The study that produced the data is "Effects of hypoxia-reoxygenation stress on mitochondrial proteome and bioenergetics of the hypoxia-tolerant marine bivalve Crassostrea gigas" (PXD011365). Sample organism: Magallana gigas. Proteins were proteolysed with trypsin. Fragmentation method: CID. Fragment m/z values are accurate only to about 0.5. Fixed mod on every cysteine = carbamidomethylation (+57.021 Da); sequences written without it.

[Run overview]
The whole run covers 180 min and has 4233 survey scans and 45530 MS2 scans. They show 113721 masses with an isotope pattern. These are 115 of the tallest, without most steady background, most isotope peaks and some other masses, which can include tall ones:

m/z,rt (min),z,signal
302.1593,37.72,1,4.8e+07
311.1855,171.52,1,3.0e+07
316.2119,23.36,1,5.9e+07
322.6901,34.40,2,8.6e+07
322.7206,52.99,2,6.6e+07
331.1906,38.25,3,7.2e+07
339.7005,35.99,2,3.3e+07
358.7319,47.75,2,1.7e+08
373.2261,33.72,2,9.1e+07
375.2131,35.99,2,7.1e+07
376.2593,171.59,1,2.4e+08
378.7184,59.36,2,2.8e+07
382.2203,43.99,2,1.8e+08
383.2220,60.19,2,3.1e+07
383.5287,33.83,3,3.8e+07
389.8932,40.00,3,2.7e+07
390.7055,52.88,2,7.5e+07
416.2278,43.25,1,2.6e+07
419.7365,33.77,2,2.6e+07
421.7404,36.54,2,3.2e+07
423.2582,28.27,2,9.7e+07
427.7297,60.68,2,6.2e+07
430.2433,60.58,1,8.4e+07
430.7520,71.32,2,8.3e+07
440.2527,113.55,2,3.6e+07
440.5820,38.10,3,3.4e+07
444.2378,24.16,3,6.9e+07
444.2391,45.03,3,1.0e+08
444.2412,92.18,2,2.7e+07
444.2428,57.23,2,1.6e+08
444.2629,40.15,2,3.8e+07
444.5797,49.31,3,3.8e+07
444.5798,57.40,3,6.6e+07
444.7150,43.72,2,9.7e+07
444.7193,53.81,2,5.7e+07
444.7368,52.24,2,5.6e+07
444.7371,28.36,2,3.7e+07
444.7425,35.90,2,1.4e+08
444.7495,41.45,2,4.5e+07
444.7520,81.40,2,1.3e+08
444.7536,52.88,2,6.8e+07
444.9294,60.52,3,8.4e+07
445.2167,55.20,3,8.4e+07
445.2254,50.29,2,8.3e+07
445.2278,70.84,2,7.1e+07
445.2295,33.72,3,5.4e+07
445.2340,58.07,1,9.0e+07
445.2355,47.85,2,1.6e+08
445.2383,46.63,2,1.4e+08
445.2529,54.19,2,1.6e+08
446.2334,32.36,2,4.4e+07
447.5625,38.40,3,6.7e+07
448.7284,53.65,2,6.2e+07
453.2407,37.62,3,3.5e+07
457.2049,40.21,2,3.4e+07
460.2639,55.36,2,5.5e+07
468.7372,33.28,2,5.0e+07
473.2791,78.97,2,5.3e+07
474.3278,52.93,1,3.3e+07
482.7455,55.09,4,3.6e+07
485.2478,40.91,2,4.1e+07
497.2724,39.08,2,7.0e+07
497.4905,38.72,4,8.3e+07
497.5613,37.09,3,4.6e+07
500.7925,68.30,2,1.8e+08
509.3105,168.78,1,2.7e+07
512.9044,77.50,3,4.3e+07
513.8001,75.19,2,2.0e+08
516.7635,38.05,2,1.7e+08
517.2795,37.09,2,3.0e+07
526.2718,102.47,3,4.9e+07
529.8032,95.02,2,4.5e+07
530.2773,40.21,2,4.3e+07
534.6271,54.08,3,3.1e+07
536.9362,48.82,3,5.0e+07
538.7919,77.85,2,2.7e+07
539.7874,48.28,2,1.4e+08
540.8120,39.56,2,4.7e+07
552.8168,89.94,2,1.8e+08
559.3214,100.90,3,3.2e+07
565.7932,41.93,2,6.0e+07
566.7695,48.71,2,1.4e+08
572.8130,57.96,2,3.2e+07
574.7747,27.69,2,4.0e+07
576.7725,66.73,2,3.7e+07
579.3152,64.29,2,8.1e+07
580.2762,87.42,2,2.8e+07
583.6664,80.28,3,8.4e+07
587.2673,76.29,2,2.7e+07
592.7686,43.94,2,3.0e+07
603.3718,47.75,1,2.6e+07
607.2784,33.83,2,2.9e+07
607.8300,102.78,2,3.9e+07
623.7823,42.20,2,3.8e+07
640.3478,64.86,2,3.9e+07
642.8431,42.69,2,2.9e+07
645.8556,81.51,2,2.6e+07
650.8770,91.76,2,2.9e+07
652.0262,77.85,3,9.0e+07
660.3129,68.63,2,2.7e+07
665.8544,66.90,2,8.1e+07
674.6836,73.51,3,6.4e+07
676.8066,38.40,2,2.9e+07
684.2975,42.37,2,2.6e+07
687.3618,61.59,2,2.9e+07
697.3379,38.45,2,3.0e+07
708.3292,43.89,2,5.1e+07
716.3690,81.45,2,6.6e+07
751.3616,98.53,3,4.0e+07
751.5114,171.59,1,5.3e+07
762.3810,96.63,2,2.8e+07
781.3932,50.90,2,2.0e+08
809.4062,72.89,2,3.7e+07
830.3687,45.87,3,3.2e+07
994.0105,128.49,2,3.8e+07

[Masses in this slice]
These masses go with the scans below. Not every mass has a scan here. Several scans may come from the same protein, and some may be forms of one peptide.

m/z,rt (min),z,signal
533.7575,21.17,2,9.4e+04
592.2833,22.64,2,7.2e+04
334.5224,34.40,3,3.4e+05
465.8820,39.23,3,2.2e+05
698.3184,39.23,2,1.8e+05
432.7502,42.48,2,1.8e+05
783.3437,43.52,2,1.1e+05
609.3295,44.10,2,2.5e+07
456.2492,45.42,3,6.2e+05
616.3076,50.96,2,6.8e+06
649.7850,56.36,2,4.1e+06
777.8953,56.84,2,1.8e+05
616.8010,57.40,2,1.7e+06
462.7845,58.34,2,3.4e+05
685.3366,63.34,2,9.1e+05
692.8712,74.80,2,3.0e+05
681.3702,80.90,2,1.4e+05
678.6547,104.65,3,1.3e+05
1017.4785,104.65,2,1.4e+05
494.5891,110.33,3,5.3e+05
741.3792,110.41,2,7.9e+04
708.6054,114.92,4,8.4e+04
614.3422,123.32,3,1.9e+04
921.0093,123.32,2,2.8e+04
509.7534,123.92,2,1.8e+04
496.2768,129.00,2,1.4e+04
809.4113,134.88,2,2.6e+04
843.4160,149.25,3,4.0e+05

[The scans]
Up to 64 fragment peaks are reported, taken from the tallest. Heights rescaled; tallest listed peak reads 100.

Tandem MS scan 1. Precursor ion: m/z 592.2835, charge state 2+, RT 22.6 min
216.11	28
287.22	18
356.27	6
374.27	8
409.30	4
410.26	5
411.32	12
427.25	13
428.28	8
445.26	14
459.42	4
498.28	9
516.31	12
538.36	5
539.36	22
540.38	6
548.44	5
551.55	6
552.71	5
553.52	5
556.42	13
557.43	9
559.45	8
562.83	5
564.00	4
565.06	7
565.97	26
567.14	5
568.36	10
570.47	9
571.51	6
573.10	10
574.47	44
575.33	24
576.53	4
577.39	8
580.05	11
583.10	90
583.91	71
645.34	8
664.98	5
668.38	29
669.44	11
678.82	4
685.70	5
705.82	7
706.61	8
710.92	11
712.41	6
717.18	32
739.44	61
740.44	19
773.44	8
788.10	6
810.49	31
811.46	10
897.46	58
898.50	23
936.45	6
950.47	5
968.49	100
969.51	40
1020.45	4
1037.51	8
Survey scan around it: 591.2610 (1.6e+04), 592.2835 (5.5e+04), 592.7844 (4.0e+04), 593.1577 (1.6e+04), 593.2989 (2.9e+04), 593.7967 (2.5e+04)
What each peak is: 411.32 is y(3) +YTK, 539.36 is y(4) +Q, 668.38 is y(5) +E, 739.44 is y(6) +A, 810.49 is y(7) +A, 897.46 is y(8) +S, 968.49 is y(9) +A, 216.11 is b(2) +SQ, 287.22 is b(3) +A, 374.27 is b(4) +S, 445.26 is b(5) +A, 516.31 is b(6) +A, 645.34 is b(7) +E, 773.44 is b(8) +Q, 936.45 is b(9) +Y, 1037.51 is b(10) +T, 950.47 is y(9)-H2O, 356.27 is b(4)-H2O, 427.25 is b(5)-H2O, 498.28 is b(6)-H2O, 1020.45 is b(10)-NH3, 583.10 is p-H2O 2+, 540.38 is y(4) isotope, 669.44 is y(5) isotope, 740.44 is y(6) isotope, 811.46 is y(7) isotope, 898.50 is y(8) isotope, 969.51 is y(9) isotope
Suggested sequence: SQASAAEQYTK - 99%

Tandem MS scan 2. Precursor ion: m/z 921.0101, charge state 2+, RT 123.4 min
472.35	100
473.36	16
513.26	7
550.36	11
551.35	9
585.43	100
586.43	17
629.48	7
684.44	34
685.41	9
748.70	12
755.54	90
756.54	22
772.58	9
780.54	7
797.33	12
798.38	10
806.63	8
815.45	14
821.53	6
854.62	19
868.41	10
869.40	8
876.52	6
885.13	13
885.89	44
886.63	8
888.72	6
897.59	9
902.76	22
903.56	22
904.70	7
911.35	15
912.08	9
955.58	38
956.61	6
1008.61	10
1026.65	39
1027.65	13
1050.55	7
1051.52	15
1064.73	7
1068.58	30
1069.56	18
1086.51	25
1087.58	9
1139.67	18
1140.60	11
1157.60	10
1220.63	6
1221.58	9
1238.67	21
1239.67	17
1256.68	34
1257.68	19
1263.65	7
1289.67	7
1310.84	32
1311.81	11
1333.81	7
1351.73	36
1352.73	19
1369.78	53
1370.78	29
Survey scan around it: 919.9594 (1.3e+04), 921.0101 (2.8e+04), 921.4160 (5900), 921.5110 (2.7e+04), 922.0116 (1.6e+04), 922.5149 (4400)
What each peak is: 472.35 is y(4), 585.43 is y(5) +L, 684.44 is y(6) +V, 755.54 is y(7) +A, 854.62 is y(8) +V, 955.58 is y(9) +T, 1026.65 is y(10) +A, 1310.84 is y(13) +GNL, 815.45 is b(8), 886.63 is b(9) +A, 1086.51 is b(11) +TV, 1157.60 is b(12) +A, 1256.68 is b(13) +V, 1369.78 is b(14) +L, 1008.61 is y(10)-H2O, 513.26 is b(5)-H2O, 797.33 is b(8)-H2O, 868.41 is b(9)-H2O, 1068.58 is b(11)-H2O, 1238.67 is b(13)-H2O, 1351.73 is b(14)-H2O, 1139.67 is y(11) or b(12)-H2O, 912.08 is p-H2O 2+, 473.36 is y(4) isotope, 586.43 is y(5) isotope, 756.54 is y(7) isotope, 956.61 is y(9) isotope, 1027.65 is y(10) isotope, 1087.58 is b(11) isotope, 1257.68 is b(13) isotope, 1311.81 is y(13) isotope, 1370.78 is b(14) isotope
Suggested sequence: DQTSVGNLATVAVLPISR - 99%

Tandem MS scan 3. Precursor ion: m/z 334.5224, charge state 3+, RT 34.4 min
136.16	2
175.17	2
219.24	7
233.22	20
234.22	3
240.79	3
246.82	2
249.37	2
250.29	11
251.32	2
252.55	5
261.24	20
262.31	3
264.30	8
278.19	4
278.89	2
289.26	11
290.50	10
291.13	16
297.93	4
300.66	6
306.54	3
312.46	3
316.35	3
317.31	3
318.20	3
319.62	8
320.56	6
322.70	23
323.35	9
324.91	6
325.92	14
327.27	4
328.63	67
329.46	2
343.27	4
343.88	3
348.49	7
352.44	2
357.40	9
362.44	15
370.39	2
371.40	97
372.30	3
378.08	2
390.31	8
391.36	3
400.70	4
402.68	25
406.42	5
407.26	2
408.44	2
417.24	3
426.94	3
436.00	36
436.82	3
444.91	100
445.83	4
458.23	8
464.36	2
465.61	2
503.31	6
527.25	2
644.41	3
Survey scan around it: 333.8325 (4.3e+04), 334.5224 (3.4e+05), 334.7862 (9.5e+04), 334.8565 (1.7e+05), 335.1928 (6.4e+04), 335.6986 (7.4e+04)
What each peak is: 175.17 is y(1) +R, 289.26 is y(2) +N, 390.31 is y(3) +T, 527.25 is y(4) +H, 264.30 is y(4) 2+, 371.40 is y(6) 2+ +TI, 444.91 is y(7) 2+ +F, 261.24 is b(2) +IF, 357.40 is b(6) 2+, 436.00 is y(7)-H2O 2+, 233.22 is a(2), 362.44 is b(3) or y(6)-H2O 2+, 328.63 is p-H2O 3+, 391.36 is y(3) isotope
Suggested sequence: IFTIHTNR - 99%

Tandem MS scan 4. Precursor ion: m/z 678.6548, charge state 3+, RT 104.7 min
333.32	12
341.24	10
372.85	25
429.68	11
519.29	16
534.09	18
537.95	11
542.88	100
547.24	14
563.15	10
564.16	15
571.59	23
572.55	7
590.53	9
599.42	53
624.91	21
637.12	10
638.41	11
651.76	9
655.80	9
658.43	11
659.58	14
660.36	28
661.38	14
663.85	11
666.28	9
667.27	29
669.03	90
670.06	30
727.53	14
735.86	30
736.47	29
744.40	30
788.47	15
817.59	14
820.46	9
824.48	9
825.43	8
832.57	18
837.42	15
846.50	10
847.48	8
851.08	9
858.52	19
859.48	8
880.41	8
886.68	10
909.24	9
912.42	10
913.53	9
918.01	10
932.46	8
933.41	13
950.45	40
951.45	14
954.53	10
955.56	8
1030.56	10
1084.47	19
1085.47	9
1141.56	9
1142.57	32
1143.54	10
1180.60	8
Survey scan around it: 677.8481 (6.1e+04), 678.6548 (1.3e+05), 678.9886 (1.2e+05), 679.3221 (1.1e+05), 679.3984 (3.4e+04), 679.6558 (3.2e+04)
What each peak is: 333.32 is y(3) +GTR, 519.29 is y(4) +W, 744.40 is y(6) +PQ, 372.85 is y(6) 2+, 858.52 is y(7) +N, 1084.47 is y(9) +PE, 542.88 is y(9) 2+, 599.42 is y(10) 2+ +L, 735.86 is y(12) 2+ +LC, 817.59 is y(13) 2+ +Y, 918.01 is y(15) 2+ +SN, 564.16 is b(6), 837.42 is b(8) +LC, 950.45 is b(9) +L, 1180.60 is y(10)-NH3, 547.24 is b(6)-NH3, 660.36 is b(7)-NH3, 932.46 is b(9)-H2O, 661.38 is b(7)-NH3 isotope, 859.48 is y(7) isotope, 951.45 is b(9) isotope, 1085.47 is y(9) isotope
Suggested sequence: GAASNYLCLPENPQWGTR - 99%

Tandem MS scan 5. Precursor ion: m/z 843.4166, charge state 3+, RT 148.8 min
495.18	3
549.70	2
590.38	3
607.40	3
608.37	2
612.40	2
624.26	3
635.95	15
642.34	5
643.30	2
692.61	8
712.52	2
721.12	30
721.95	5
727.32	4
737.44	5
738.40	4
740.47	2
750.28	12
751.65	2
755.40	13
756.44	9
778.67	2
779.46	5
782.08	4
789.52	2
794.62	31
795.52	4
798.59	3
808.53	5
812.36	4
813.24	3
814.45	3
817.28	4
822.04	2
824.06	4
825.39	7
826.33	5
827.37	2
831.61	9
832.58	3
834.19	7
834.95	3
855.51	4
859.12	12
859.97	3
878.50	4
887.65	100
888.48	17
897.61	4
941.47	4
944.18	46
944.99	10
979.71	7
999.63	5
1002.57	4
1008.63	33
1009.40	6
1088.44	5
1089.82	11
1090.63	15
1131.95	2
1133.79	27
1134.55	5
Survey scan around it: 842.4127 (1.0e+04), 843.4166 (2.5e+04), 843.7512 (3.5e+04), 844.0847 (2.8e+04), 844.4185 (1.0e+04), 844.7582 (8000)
What each peak is: 612.40 is y(6), 740.47 is y(7) +K, 855.51 is y(8) +D, 635.95 is y(13) 2+, 721.12 is y(15) 2+ +GL, 794.62 is y(16) 2+ +F, 859.12 is y(17) 2+ +E, 887.65 is y(18) 2+ +G, 944.18 is y(19) 2+ +L, 1008.63 is y(20) 2+ +E, 1089.82 is y(21) 2+ +Y, 1133.79 is y(22) 2+ +S, 642.34 is b(5), 755.40 is b(6) +L, 812.36 is b(7) +G, 941.47 is b(8) +E, 1088.44 is b(9) +F, 750.28 is y(22)-H2O 3+, 643.30 is b(5) isotope
Suggested sequence: DFSYELGEFGLGDVSGDKPVVAAR - 99%

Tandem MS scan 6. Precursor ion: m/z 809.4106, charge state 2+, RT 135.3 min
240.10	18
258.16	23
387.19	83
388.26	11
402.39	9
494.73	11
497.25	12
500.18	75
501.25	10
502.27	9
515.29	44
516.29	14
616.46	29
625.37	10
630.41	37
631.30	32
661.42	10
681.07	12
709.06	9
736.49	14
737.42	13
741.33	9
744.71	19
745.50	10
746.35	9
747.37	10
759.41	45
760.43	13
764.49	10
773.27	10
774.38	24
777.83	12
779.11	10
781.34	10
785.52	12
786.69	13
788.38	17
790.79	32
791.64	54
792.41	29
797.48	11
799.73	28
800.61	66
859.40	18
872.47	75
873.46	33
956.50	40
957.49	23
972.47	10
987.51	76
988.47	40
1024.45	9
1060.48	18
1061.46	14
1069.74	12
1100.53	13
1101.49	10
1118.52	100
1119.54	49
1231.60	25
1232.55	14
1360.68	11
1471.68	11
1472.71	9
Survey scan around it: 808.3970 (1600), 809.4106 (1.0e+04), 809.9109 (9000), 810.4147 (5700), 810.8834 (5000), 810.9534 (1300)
What each peak is: 402.39 is y(3) +VRK, 515.29 is y(4) +I, 630.41 is y(5) +D, 759.41 is y(6) +E, 872.47 is y(7) +L, 987.51 is y(8) +D, 1118.52 is y(9) +M, 1231.60 is y(10) +I, 616.46 is y(10) 2+, 1360.68 is y(11) +E, 681.07 is y(11) 2+, 258.16 is b(2) +(ac)-SQ, 387.19 is b(3) +E, 500.18 is b(4) +I, 859.40 is b(7) +MDL, 1471.68 is b(12), 497.25 is y(4)-H2O, 1100.53 is y(9)-H2O, 240.10 is b(2)-H2O, 800.61 is p-H2O 2+, 388.26 is b(3) isotope, 501.25 is b(4) isotope, 516.29 is y(4) isotope, 760.43 is y(6) isotope, 873.46 is y(7) isotope, 1119.54 is y(9) isotope, 1232.55 is y(10) isotope, 1472.71 is b(12) isotope
Suggested sequence: (ac)-SQEIMDLEDIVRK - 99%

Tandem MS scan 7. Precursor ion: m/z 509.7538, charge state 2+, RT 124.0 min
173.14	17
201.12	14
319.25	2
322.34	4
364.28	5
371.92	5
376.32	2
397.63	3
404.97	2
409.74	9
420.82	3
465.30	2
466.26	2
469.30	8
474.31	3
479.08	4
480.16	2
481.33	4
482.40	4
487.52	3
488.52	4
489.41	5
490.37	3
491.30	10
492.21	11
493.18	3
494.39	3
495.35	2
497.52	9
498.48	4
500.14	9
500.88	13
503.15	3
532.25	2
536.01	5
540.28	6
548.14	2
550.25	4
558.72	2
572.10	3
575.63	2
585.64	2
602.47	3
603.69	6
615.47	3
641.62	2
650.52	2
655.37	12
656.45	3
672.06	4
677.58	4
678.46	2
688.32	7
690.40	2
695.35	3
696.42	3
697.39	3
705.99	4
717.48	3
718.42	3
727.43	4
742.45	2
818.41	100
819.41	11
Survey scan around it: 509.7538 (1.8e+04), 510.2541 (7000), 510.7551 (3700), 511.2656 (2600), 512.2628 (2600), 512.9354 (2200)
What each peak is: 322.34 is y(2) +FR, 469.30 is y(3) +F, 540.28 is y(4) +A, 655.37 is y(5) +D, 818.41 is y(6) +Y, 409.74 is y(6) 2+, 201.12 is b(2) +SI, 364.28 is b(3) +Y, 550.25 is b(5) +DA, 697.39 is b(6) +F, 532.25 is b(5)-H2O, 173.14 is a(2), 500.88 is p-H2O 2+, 656.45 is y(5) isotope, 819.41 is y(6) isotope
Suggested sequence: SIYDAFFR - 99%

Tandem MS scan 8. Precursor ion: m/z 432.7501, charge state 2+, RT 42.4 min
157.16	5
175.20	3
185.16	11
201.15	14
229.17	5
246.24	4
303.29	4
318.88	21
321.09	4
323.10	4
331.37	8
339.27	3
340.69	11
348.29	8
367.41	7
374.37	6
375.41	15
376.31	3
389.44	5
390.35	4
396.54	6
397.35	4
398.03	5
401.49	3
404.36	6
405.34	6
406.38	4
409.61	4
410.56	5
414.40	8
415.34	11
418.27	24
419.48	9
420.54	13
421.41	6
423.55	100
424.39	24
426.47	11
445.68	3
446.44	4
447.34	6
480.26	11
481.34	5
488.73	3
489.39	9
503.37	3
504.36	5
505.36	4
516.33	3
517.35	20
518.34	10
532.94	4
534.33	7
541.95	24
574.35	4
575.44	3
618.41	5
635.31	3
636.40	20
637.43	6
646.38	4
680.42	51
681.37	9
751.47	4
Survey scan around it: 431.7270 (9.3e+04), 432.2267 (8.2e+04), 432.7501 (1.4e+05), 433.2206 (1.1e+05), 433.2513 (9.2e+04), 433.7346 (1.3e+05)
What each peak is: 175.20 is y(1) +R, 331.37 is y(3) +GV, 418.27 is y(4) +S, 517.35 is y(5) +V, 680.42 is y(6) +Y, 340.69 is y(6) 2+, 751.47 is y(7) +A, 185.16 is b(2) +LA, 348.29 is b(3) +Y, 447.34 is b(4) +V, 534.33 is b(5) +S, 516.33 is b(5)-H2O, 423.55 is p-H2O 2+, 681.37 is y(6) isotope
Suggested sequence: LAYVSGVR - 90%

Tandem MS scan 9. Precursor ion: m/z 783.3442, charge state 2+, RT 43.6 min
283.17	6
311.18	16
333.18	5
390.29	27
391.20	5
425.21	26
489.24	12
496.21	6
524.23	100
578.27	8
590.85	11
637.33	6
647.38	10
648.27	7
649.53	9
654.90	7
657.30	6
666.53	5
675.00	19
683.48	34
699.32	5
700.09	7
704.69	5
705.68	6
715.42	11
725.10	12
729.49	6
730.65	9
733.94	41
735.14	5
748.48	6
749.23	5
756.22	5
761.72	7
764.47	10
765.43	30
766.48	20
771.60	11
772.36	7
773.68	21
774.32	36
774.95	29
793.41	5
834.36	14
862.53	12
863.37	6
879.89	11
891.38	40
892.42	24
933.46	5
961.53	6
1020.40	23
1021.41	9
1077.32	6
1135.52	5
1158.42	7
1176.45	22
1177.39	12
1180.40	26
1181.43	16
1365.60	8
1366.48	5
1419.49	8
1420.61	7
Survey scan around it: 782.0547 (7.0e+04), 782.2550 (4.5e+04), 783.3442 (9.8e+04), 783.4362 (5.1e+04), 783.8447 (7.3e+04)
What each peak is: 333.18 is y(2) +WK, 390.29 is y(3) +G, 489.24 is y(4) +V, 834.36 is y(7) +GCQ, 891.38 is y(8) +G, 1020.40 is y(9) +E, 1180.40 is y(10) +C, 590.85 is y(10) 2+, 654.90 is y(11) 2+ +Q, 1365.60 is y(12) +G, 683.48 is y(12) 2+, 733.94 is y(13) 2+ +T, 1077.32 is b(10), 1176.45 is b(11) +V, 1419.49 is b(13) +GW, 657.30 is b(6)-H2O, 1158.42 is b(11)-H2O, 774.32 is p-H2O 2+, 391.20 is y(3) isotope, 892.42 is y(8) isotope, 1021.41 is y(9) isotope, 1177.39 is b(11) isotope, 1181.43 is y(10) isotope, 1366.48 is y(12) isotope, 1420.61 is b(13) isotope
Suggested sequence: VTGQCEGGCQVGWK - 99%

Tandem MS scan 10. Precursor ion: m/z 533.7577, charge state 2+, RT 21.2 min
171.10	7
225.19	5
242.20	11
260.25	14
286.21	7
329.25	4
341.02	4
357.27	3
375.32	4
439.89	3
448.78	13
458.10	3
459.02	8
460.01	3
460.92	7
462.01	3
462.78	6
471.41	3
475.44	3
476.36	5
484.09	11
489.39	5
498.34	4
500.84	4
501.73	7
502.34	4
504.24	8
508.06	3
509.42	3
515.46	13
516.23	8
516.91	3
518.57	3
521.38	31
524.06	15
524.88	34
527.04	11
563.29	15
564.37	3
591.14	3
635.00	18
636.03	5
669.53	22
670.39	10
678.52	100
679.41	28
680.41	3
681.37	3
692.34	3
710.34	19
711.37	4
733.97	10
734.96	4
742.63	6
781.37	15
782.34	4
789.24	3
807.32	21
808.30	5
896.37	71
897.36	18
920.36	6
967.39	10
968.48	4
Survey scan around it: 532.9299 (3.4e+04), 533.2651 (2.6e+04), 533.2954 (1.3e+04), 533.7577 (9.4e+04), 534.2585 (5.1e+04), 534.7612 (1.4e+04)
What each peak is: 260.25 is y(2) +LK, 375.32 is y(3) +D, 476.36 is y(4) +T, 563.29 is y(5) +S, 710.34 is y(6) +M(ox), 781.37 is y(7) +A, 896.37 is y(8) +D, 448.78 is y(8) 2+, 967.39 is y(9) +A, 171.10 is b(2) +VA, 286.21 is b(3) +D, 504.24 is b(5) +AM(ox), 807.32 is b(8) +STD, 920.36 is b(9) +L, 242.20 is y(2)-H2O, 789.24 is b(8)-H2O, 329.25 is a(4), 524.88 is p-H2O 2+, 564.37 is y(5) isotope, 711.37 is y(6) isotope, 782.34 is y(7) isotope, 808.30 is b(8) isotope, 897.36 is y(8) isotope, 968.48 is y(9) isotope
Suggested sequence: VADAM(ox)STDLK - 99%

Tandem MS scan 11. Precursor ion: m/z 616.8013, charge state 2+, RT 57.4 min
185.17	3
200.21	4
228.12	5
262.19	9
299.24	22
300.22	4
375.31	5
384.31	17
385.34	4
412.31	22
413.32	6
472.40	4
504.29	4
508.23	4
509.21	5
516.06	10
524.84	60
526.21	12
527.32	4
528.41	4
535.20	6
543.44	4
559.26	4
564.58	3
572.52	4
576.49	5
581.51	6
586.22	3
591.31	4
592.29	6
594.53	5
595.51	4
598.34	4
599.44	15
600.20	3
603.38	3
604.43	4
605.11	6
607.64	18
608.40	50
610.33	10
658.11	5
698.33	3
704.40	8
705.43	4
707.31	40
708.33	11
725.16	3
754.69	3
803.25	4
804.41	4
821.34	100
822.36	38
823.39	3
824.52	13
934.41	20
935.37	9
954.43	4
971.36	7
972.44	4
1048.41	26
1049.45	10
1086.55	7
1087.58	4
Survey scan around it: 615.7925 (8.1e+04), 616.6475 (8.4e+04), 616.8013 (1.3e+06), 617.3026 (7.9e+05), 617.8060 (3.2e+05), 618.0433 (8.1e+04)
What each peak is: 262.19 is y(2) +DK, 375.31 is y(3) +L, 535.20 is y(4) +C, 592.29 is y(5) +G, 707.31 is y(6) +N(deam), 821.34 is y(7) +N, 934.41 is y(8) +I, 1048.41 is y(9) +N, 524.84 is y(9) 2+, 185.17 is b(2) +AL, 299.24 is b(3) +N, 412.31 is b(4) +I, 526.21 is b(5) +N, 698.33 is b(7) +N(deam)G, 971.36 is b(9) +CL, 1086.55 is b(10) +D, 803.25 is y(7)-H2O, 508.23 is b(5)-H2O, 509.21 is b(5)-NH3, 954.43 is b(9)-NH3, 384.31 is a(4), 607.64 is p-H2O 2+, 413.32 is b(4) isotope, 527.32 is b(5) isotope, 708.33 is y(6) isotope, 822.36 is y(7) isotope, 935.37 is y(8) isotope, 972.44 is b(9) isotope, 1049.45 is y(9) isotope, 1087.58 is b(10) isotope
Suggested sequence: ALNINN(deam)GCLDK - 98%

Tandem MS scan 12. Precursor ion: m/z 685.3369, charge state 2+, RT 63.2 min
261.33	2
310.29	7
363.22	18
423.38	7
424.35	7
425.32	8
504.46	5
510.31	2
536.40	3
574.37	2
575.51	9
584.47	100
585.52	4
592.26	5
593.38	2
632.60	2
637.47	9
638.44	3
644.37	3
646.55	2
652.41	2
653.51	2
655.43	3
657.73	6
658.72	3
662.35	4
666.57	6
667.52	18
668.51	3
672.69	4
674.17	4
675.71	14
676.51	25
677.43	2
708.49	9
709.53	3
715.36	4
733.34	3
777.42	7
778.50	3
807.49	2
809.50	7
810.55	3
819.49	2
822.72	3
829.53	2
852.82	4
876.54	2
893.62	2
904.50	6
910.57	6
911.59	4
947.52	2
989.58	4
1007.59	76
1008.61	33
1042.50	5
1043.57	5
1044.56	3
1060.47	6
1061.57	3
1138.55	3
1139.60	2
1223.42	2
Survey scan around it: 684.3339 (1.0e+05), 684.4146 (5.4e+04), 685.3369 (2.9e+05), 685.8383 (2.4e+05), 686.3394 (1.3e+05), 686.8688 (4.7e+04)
What each peak is: 310.29 is y(2) +YK, 423.38 is y(3) +I, 536.40 is y(4) +L, 637.47 is y(5) +T, 708.49 is y(6) +A, 809.50 is y(7) +T, 910.57 is y(8) +T, 1007.59 is y(9) +P, 504.46 is y(9) 2+, 584.47 is y(10) 2+ +C, 363.22 is b(3) +SDC, 662.35 is b(6) +PTT, 733.34 is b(7) +A, 947.52 is b(9) +TL, 1060.47 is b(10) +I, 893.62 is y(8)-NH3, 989.58 is y(9)-H2O, 575.51 is y(10)-H2O 2+, 644.37 is b(6)-H2O, 715.36 is b(7)-H2O, 1042.50 is b(10)-H2O, 676.51 is p-H2O 2+, 638.44 is y(5) isotope, 709.53 is y(6) isotope, 810.55 is y(7) isotope, 911.59 is y(8) isotope, 1008.61 is y(9) isotope, 1061.57 is b(10) isotope
Suggested sequence: SDCPTTATLIYK - 99%

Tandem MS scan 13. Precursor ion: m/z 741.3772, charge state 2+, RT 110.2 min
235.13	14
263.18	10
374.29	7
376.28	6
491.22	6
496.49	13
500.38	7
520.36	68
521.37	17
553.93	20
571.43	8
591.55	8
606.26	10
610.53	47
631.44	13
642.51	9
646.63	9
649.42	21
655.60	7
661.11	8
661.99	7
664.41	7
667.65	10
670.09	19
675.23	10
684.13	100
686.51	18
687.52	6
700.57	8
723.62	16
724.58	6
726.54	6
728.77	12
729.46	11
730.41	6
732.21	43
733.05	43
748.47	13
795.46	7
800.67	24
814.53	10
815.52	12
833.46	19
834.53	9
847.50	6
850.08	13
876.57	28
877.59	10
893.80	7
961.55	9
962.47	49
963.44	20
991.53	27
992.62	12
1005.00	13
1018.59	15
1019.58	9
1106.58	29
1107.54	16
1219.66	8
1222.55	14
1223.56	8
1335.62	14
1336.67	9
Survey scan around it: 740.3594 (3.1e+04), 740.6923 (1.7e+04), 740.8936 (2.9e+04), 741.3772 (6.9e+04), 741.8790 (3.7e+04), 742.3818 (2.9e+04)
What each peak is: 520.36 is y(4), 649.42 is y(5) +E, 748.47 is y(6) +V, 876.57 is y(7) +K, 991.53 is y(8) +D, 496.49 is y(8) 2+, 1106.58 is y(9) +D, 553.93 is y(9) 2+, 1219.66 is y(10) +L, 610.53 is y(10) 2+, 684.13 is y(11) 2+ +F, 263.18 is b(2) +DF, 376.28 is b(3) +L, 491.22 is b(4) +D, 606.26 is b(5) +D, 833.46 is b(7) +KV, 962.47 is b(8) +E, 1222.55 is b(10) +PY, 1335.62 is b(11) +L, 631.44 is y(5)-H2O, 815.52 is b(7)-H2O, 235.13 is a(2), 732.21 is p-H2O 2+, 521.37 is y(4) isotope, 834.53 is b(7) isotope, 877.59 is y(7) isotope, 963.44 is b(8) isotope, 992.62 is y(8) isotope, 1107.54 is y(9) isotope, 1223.56 is b(10) isotope, 1336.67 is b(11) isotope
Suggested sequence: DFLDDKVEPYLK - 99%

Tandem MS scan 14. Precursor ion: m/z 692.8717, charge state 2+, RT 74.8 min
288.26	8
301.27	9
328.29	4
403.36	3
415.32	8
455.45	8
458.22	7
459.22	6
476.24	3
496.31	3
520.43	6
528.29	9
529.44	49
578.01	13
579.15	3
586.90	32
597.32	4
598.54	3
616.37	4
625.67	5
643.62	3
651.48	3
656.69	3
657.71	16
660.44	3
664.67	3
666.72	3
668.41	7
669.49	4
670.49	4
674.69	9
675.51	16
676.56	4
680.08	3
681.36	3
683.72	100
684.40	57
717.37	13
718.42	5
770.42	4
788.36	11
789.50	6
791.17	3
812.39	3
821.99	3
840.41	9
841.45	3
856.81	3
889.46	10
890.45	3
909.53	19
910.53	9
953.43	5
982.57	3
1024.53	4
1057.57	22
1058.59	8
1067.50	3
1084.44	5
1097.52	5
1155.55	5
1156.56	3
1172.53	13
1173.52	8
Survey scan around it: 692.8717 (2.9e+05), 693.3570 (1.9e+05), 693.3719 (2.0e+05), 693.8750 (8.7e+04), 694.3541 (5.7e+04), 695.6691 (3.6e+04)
What each peak is: 288.26 is y(2) +LR, 403.36 is y(3) +D, 616.37 is y(5) +NV, 717.37 is y(6) +T, 788.36 is y(7) +A, 889.46 is y(8) +T, 1057.57 is y(10) +PA, 529.44 is y(10) 2+, 1172.53 is y(11) +D, 586.90 is y(11) 2+, 328.29 is b(3) +VID, 496.31 is b(5) +PA, 597.32 is b(6) +T, 668.41 is b(7) +A, 982.57 is b(10) +TNV, 1097.52 is b(11) +D, 770.42 is y(7)-H2O, 1155.55 is y(11)-NH3, 578.01 is y(11)-H2O 2+, 683.72 is p-H2O 2+, 669.49 is b(7) isotope, 718.42 is y(6) isotope, 789.50 is y(7) isotope, 890.45 is y(8) isotope, 1058.59 is y(10) isotope, 1156.56 is y(11)-NH3 isotope, 1173.52 is y(11) isotope
Suggested sequence: VIDPATATNVDLR - 99%

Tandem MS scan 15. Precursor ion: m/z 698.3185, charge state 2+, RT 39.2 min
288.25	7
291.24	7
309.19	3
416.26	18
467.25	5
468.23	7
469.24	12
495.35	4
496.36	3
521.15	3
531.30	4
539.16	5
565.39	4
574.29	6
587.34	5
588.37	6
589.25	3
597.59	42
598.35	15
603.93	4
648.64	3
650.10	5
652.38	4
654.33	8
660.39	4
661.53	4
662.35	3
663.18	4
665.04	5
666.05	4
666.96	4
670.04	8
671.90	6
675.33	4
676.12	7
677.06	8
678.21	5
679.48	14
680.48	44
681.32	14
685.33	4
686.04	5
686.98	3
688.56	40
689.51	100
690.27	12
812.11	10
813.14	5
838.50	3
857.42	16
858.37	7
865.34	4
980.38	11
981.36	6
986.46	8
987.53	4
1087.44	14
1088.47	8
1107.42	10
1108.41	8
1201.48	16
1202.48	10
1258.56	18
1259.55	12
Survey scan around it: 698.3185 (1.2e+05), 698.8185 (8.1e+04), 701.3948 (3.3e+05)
What each peak is: 288.25 is y(2) +IR, 416.26 is y(3) +Q, 531.30 is y(4) +D, 857.42 is y(6) +YY, 986.46 is y(7) +E, 1087.44 is y(8) +T, 1201.48 is y(9) +N, 1258.56 is y(10) +G, 309.19 is b(3) +HGN, 539.16 is b(5) +TE, 865.34 is b(7) +YY, 980.38 is b(8) +D, 1108.41 is b(9) +Q, 291.24 is b(3)-H2O, 521.15 is b(5)-H2O, 685.33 is b(6)-NH3, 689.51 is p-H2O 2+, 858.37 is y(6) isotope, 981.36 is b(8) isotope, 987.53 is y(7) isotope, 1088.47 is y(8) isotope, 1202.48 is y(9) isotope, 1259.55 is y(10) isotope
Suggested sequence: HGNTEYYDQIR - 99%

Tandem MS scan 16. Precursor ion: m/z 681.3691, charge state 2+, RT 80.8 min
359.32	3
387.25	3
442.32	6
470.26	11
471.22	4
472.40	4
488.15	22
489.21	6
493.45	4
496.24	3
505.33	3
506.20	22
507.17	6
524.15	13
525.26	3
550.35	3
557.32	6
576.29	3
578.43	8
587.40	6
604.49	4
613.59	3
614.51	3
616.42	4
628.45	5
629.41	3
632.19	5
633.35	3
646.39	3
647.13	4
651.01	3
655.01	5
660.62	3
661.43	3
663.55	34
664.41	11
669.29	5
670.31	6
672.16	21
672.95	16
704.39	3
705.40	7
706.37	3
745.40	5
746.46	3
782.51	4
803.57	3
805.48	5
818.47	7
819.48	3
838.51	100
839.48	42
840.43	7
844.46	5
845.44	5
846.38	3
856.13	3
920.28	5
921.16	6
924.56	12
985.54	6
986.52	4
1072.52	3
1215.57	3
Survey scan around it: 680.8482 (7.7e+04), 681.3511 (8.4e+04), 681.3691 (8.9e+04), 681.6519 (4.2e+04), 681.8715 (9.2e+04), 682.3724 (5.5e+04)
What each peak is: 442.32 is y(4), 557.32 is y(5) +D, 628.45 is y(6) +A, 838.51 is y(8) +PI, 985.54 is y(9) +F, 1072.52 is y(10) +S, 524.15 is b(5), 805.48 is b(8) +PIA, 1215.57 is b(12), 506.20 is b(5)-H2O, 496.24 is a(5), 672.16 is p-H2O 2+, 507.17 is b(5)-H2O isotope, 525.26 is b(5) isotope, 839.48 is y(8) isotope, 986.52 is y(9) isotope
Suggested sequence: STTSFPIADPVVK - 99%

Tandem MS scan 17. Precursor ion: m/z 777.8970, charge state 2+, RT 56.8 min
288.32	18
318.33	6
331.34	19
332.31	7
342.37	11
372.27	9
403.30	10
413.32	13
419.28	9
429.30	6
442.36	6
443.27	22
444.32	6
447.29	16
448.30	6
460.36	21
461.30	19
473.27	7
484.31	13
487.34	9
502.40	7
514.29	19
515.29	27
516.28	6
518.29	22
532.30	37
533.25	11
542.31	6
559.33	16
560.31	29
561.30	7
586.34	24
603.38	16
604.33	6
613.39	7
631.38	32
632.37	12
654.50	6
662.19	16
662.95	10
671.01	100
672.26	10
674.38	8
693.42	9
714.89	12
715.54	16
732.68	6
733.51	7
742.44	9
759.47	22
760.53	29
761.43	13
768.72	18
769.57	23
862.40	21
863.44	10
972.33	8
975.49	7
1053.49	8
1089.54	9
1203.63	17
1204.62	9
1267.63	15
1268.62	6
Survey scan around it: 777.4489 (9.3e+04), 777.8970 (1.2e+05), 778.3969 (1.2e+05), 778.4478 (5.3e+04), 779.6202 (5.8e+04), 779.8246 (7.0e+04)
What each peak is: 288.32 is y(2) +LR, 403.30 is y(3) +D, 518.29 is y(4) +D, 674.38 is y(6) +GV, 761.43 is y(7) +S, 862.40 is y(8) +T, 975.49 is y(9) +L, 1089.54 is y(10) +N, 1203.63 is y(11) +N, 671.01 is y(12) 2+ +H, 693.42 is b(6), 1267.63 is b(12), 1204.62 is y(11) isotope, 1268.62 is b(12) isotope
Suggested sequence: TLHNNLTSGVDDLR - 99%

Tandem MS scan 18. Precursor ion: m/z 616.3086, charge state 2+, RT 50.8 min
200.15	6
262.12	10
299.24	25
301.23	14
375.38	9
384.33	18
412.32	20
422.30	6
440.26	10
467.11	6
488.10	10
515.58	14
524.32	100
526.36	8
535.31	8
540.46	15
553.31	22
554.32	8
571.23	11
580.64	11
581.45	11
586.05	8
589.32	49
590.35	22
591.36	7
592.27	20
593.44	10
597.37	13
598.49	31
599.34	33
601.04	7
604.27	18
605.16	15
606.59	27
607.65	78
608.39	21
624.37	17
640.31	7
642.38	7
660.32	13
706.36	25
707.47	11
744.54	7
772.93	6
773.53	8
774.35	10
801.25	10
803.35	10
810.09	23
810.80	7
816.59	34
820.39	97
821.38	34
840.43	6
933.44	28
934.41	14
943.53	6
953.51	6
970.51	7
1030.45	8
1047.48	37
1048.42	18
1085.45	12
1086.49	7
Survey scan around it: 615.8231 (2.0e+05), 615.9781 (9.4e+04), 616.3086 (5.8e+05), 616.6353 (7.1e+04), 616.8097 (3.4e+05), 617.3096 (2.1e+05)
Relative to scan 11, the neutral mass is about 0.99 Da lighter. Shared peaks include that scan's b(3), b(4), b(5), y(2), y(3), y(4) and y(5).
What each peak is: 262.12 is y(2) +DK, 375.38 is y(3) +L, 535.31 is y(4) +C, 592.27 is y(5) +G, 706.36 is y(6) +N, 820.39 is y(7) +N, 933.44 is y(8) +I, 1047.48 is y(9) +N, 524.32 is y(9) 2+, 299.24 is b(3) +ALN, 412.32 is b(4) +I, 526.36 is b(5) +N, 640.31 is b(6) +N, 970.51 is b(9) +GCL, 1085.45 is b(10) +D, 803.35 is y(7)-NH3, 1030.45 is y(9)-NH3, 840.43 is b(8)-NH3, 953.51 is b(9)-NH3, 384.33 is a(4), 607.65 is p-H2O 2+, 593.44 is y(5) isotope, 707.47 is y(6) isotope, 821.38 is y(7) isotope, 934.41 is y(8) isotope, 1048.42 is y(9) isotope, 1086.49 is b(10) isotope
Suggested sequence: ALNINNGCLDK - 99%

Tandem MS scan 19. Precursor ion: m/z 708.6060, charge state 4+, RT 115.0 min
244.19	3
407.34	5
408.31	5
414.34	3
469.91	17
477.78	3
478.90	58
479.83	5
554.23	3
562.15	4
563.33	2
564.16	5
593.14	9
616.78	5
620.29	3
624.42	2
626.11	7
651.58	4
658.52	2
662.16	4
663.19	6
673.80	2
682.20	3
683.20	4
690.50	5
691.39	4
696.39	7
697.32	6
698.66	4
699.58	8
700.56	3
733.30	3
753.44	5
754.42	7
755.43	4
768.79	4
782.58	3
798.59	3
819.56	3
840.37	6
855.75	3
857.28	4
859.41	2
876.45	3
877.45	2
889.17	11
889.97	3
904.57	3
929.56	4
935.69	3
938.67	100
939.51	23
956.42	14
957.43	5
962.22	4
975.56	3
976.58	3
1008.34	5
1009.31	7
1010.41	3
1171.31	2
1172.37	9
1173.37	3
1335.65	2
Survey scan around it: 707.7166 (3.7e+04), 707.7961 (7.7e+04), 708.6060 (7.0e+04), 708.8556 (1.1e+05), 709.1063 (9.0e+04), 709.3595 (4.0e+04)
What each peak is: 414.34 is y(4), 859.41 is y(8), 956.42 is y(9) +P, 478.90 is y(9) 2+, 935.69 is y(17) 2+, 1171.31 is y(21) 2+, 1335.65 is b(11), 840.37 is b(14) 2+ +KSE, 889.17 is b(15) 2+ +P, 593.14 is b(15) 3+, 938.67 is b(16) 2+ +V, 469.91 is y(9)-H2O 2+, 957.43 is y(9) isotope
Suggested sequence: DFLDDKVEPYLKSEPVPDNTDAPVK - 99%

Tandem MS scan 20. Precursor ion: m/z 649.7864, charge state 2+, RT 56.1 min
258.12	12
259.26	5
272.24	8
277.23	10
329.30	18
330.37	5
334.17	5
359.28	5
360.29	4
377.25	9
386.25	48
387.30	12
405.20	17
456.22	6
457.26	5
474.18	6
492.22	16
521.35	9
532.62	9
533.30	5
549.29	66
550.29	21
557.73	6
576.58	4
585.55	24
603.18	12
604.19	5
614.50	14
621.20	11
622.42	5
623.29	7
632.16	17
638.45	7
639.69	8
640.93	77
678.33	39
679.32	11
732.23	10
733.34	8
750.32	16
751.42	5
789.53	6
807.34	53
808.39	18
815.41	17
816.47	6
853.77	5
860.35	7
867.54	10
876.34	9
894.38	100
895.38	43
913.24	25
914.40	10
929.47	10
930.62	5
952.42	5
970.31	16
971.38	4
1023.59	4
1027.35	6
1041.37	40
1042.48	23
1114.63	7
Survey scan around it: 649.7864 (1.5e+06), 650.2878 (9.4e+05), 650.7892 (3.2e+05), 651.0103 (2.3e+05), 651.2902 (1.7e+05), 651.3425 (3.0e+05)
What each peak is: 272.24 is y(2) +PR, 329.30 is y(3) +G, 386.25 is y(4) +G, 549.29 is y(5) +Y, 678.33 is y(6) +E, 807.34 is y(7) +E, 894.38 is y(8) +S, 1041.37 is y(9) +F, 521.35 is y(9) 2+, 614.50 is y(11) 2+ +GE, 258.12 is b(3) +AGE, 405.20 is b(4) +F, 492.22 is b(5) +S, 621.20 is b(6) +E, 750.32 is b(7) +E, 913.24 is b(8) +Y, 970.31 is b(9) +G, 1027.35 is b(10) +G, 1023.59 is y(9)-H2O, 474.18 is b(5)-H2O, 603.18 is b(6)-H2O, 732.23 is b(7)-H2O, 952.42 is b(9)-H2O, 377.25 is a(4), 640.93 is p-H2O 2+, 387.30 is y(4) isotope, 550.29 is y(5) isotope, 604.19 is b(6)-H2O isotope, 679.32 is y(6) isotope, 751.42 is b(7) isotope, 808.39 is y(7) isotope, 895.38 is y(8) isotope, 914.40 is b(8) isotope, 971.38 is b(9) isotope, 1042.48 is y(9) isotope
Suggested sequence: AGEFSEEYGGPR - 99%

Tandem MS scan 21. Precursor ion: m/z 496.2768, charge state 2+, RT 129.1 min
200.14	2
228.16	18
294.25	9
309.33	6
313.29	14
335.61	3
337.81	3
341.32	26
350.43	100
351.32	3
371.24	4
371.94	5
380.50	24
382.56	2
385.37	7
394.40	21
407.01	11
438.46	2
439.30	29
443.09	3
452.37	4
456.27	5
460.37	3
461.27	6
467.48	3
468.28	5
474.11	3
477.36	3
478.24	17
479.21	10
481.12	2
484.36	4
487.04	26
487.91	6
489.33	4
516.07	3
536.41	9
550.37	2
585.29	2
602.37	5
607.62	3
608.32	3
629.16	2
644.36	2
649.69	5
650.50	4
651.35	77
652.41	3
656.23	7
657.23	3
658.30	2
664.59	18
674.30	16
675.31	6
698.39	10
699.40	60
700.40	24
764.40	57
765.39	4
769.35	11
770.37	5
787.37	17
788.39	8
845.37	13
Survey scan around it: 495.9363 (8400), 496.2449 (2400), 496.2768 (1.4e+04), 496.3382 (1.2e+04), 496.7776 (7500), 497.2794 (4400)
What each peak is: 294.25 is y(2) +FK, 536.41 is y(4) +EL, 651.35 is y(5) +D, 764.40 is y(6) +I, 439.30 is y(7) 2+ +L, 228.16 is b(3) +GGL, 341.32 is b(4) +I, 456.27 is b(5) +D, 585.29 is b(6) +E, 698.39 is b(7) +L, 845.37 is b(8) +F, 200.14 is a(3), 652.41 is y(5) isotope, 765.39 is y(6) isotope
Suggested sequence: GGLIDELFK - 99%

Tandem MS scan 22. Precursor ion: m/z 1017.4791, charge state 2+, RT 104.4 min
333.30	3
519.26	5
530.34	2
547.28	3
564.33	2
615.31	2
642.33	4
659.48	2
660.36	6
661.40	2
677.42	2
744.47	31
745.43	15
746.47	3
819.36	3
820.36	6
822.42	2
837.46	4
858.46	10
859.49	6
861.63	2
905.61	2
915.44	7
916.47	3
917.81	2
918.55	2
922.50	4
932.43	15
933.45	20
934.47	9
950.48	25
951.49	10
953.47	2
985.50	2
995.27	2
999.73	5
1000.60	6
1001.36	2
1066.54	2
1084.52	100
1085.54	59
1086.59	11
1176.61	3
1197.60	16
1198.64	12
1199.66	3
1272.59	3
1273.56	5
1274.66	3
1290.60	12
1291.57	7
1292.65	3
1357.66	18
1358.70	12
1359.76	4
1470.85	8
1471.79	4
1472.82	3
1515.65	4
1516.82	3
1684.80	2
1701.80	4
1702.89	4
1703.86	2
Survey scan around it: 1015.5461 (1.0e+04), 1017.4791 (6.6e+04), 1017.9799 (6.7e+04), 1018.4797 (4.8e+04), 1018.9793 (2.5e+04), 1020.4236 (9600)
The same neutral mass as scan 4, in a different charge state and at about the same time. Recurring here: that scan's b(6), b(8), b(9), y(3), y(4), y(6), y(7) and y(9).
What each peak is: 333.30 is y(3) +GTR, 519.26 is y(4) +W, 744.47 is y(6) +PQ, 858.46 is y(7) +N, 1084.52 is y(9) +PE, 1197.60 is y(10) +L, 1357.66 is y(11) +C, 1470.85 is y(12) +L, 564.33 is b(6), 677.42 is b(7) +L, 837.46 is b(8) +C, 950.48 is b(9) +L, 1176.61 is b(11) +PE, 1290.60 is b(12) +N, 1515.65 is b(14) +PQ, 1701.80 is b(15) +W, 1066.54 is y(9)-H2O, 547.28 is b(6)-NH3, 659.48 is b(7)-H2O, 660.36 is b(7)-NH3, 819.36 is b(8)-H2O, 820.36 is b(8)-NH3, 932.43 is b(9)-H2O, 933.45 is b(9)-NH3, 1272.59 is b(12)-H2O, 1273.56 is b(12)-NH3, 1684.80 is b(15)-NH3, 922.50 is a(9), 661.40 is b(7)-NH3 isotope, 745.43 is y(6) isotope, 859.49 is y(7) isotope, 934.47 is b(9)-NH3 isotope, 951.49 is b(9) isotope, 1085.54 is y(9) isotope, 1198.64 is y(10) isotope, 1274.66 is b(12)-NH3 isotope, 1291.57 is b(12) isotope, 1358.70 is y(11) isotope, 1471.79 is y(12) isotope, 1516.82 is b(14) isotope, 1702.89 is b(15) isotope
Suggested sequence: GAASNYLCLPENPQWGTR - 99%

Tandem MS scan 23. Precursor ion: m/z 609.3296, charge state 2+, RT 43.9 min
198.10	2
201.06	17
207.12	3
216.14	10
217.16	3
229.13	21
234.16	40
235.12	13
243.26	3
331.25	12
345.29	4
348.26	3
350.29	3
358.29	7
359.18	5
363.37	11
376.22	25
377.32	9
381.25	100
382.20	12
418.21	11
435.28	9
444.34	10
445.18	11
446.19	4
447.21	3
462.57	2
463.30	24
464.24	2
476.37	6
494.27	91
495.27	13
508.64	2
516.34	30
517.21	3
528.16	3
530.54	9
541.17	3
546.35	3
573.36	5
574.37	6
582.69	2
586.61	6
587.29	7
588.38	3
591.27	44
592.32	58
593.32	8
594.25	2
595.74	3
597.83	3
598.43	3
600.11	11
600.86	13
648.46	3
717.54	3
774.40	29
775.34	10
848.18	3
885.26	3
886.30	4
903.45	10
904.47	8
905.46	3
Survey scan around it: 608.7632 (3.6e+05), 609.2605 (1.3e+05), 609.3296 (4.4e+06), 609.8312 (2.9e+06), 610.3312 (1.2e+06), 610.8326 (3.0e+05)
What each peak is: -
Suggested sequence: no peptide assigned

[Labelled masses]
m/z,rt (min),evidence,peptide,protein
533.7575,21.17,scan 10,VADAM(ox)STDLK,Protein disulfide-isomerase (A0A8W8I1E8)
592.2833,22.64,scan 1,SQASAAEQYTK,"Enoyl-CoA hydratase domain-containing protein 3, mitochondrial (A0A8W8NKM3)"
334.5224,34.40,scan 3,IFTIHTNR,"Phospholipase B1, membrane-associated (K1QLT5)"
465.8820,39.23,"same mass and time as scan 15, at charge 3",HGNTEYYDQIR,Uncharacterized protein (K1QMK1)
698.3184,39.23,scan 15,HGNTEYYDQIR,Uncharacterized protein (K1QMK1)
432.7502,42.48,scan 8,LAYVSGVR,lysophospholipase (K1R5Q2)
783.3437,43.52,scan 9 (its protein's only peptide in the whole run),VTGQCEGGCQVGWK,Multiple epidermal growth factor-like domains 6 (K1QK37) (rests on one peptide)
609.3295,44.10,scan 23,unassigned,-
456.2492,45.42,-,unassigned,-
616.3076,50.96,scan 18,ALNINNGCLDK,Tetraspanin (A0A8W8NIE7)
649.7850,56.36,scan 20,AGEFSEEYGGPR,Protein disulfide-isomerase (A0A8W8I1E8)
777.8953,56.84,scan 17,TLHNNLTSGVDDLR,"Enoyl-CoA hydratase domain-containing protein 3, mitochondrial (A0A8W8NKM3)"
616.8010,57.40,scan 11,ALNINN(deam)GCLDK,Tetraspanin (A0A8W8NIE7)
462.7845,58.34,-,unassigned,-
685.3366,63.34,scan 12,SDCPTTATLIYK,Short-chain collagen C4 (A0A8W8JL07)
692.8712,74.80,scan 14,VIDPATATNVDLR,T-complex protein 1 subunit delta (A0A8W8I2H8)
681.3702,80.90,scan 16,STTSFPIADPVVK,lysophospholipase (K1R5Q2)
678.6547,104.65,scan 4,GAASNYLCLPENPQWGTR,Short-chain collagen C4 (A0A8W8JL07)
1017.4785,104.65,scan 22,GAASNYLCLPENPQWGTR,Short-chain collagen C4 (A0A8W8JL07)
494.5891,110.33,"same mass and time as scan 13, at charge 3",DFLDDKVEPYLK,Protein disulfide-isomerase (A0A8W8I1E8)
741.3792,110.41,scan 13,DFLDDKVEPYLK,Protein disulfide-isomerase (A0A8W8I1E8)
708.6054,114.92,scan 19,DFLDDKVEPYLKSEPVPDNTDAPVK,Protein disulfide-isomerase (A0A8W8I1E8)
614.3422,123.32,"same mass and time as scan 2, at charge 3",DQTSVGNLATVAVLPISR,lysophospholipase (K1R5Q2)
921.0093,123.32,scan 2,DQTSVGNLATVAVLPISR,lysophospholipase (K1R5Q2)
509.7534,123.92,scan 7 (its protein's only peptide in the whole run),SIYDAFFR,Uncharacterized protein (A0A8W8LS03) (rests on one peptide)
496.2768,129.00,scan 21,GGLIDELFK,lysophospholipase (K1R5Q2)
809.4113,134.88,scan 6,(ac)-SQEIMDLEDIVRK,Uncharacterized protein (K1QMK1)
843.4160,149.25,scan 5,DFSYELGEFGLGDVSGDKPVVAAR,Protein disulfide-isomerase (A0A8W8I1E8)

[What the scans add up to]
- Scans 1 and 17: 2 peptides of Enoyl-CoA hydratase domain-containing protein 3, mitochondrial (A0A8W8NKM3, Magallana gigas). These scans cover residues 29-39 and 68-81 of its 295 residues.
- Scans 2, 8, 16 and 21: 4 peptides of lysophospholipase (CGI_10024691, K1R5Q2, Magallana gigas). These scans cover residues 732-762, 1173-1180 and 1230-1238 of its 1348 residues.
- Scans 4, 12 and 22: 2 peptides of Short-chain collagen C4 (A0A8W8JL07, Magallana gigas). These scans cover residues 65-76 and 88-105 of its 230 residues.
- Scans 5, 10, 13, 19 and 20: 5 peptides of Protein disulfide-isomerase (A0A8W8I1E8, Magallana gigas). These scans cover residues 100-111, 166-175, 295-318 and 342-366 of its 492 residues.
- Scans 6 and 15: 2 peptides of Uncharacterized protein (CGI_10001338, K1QMK1, Magallana gigas). These scans cover residues 2-14 and 46-56 of its 252 residues.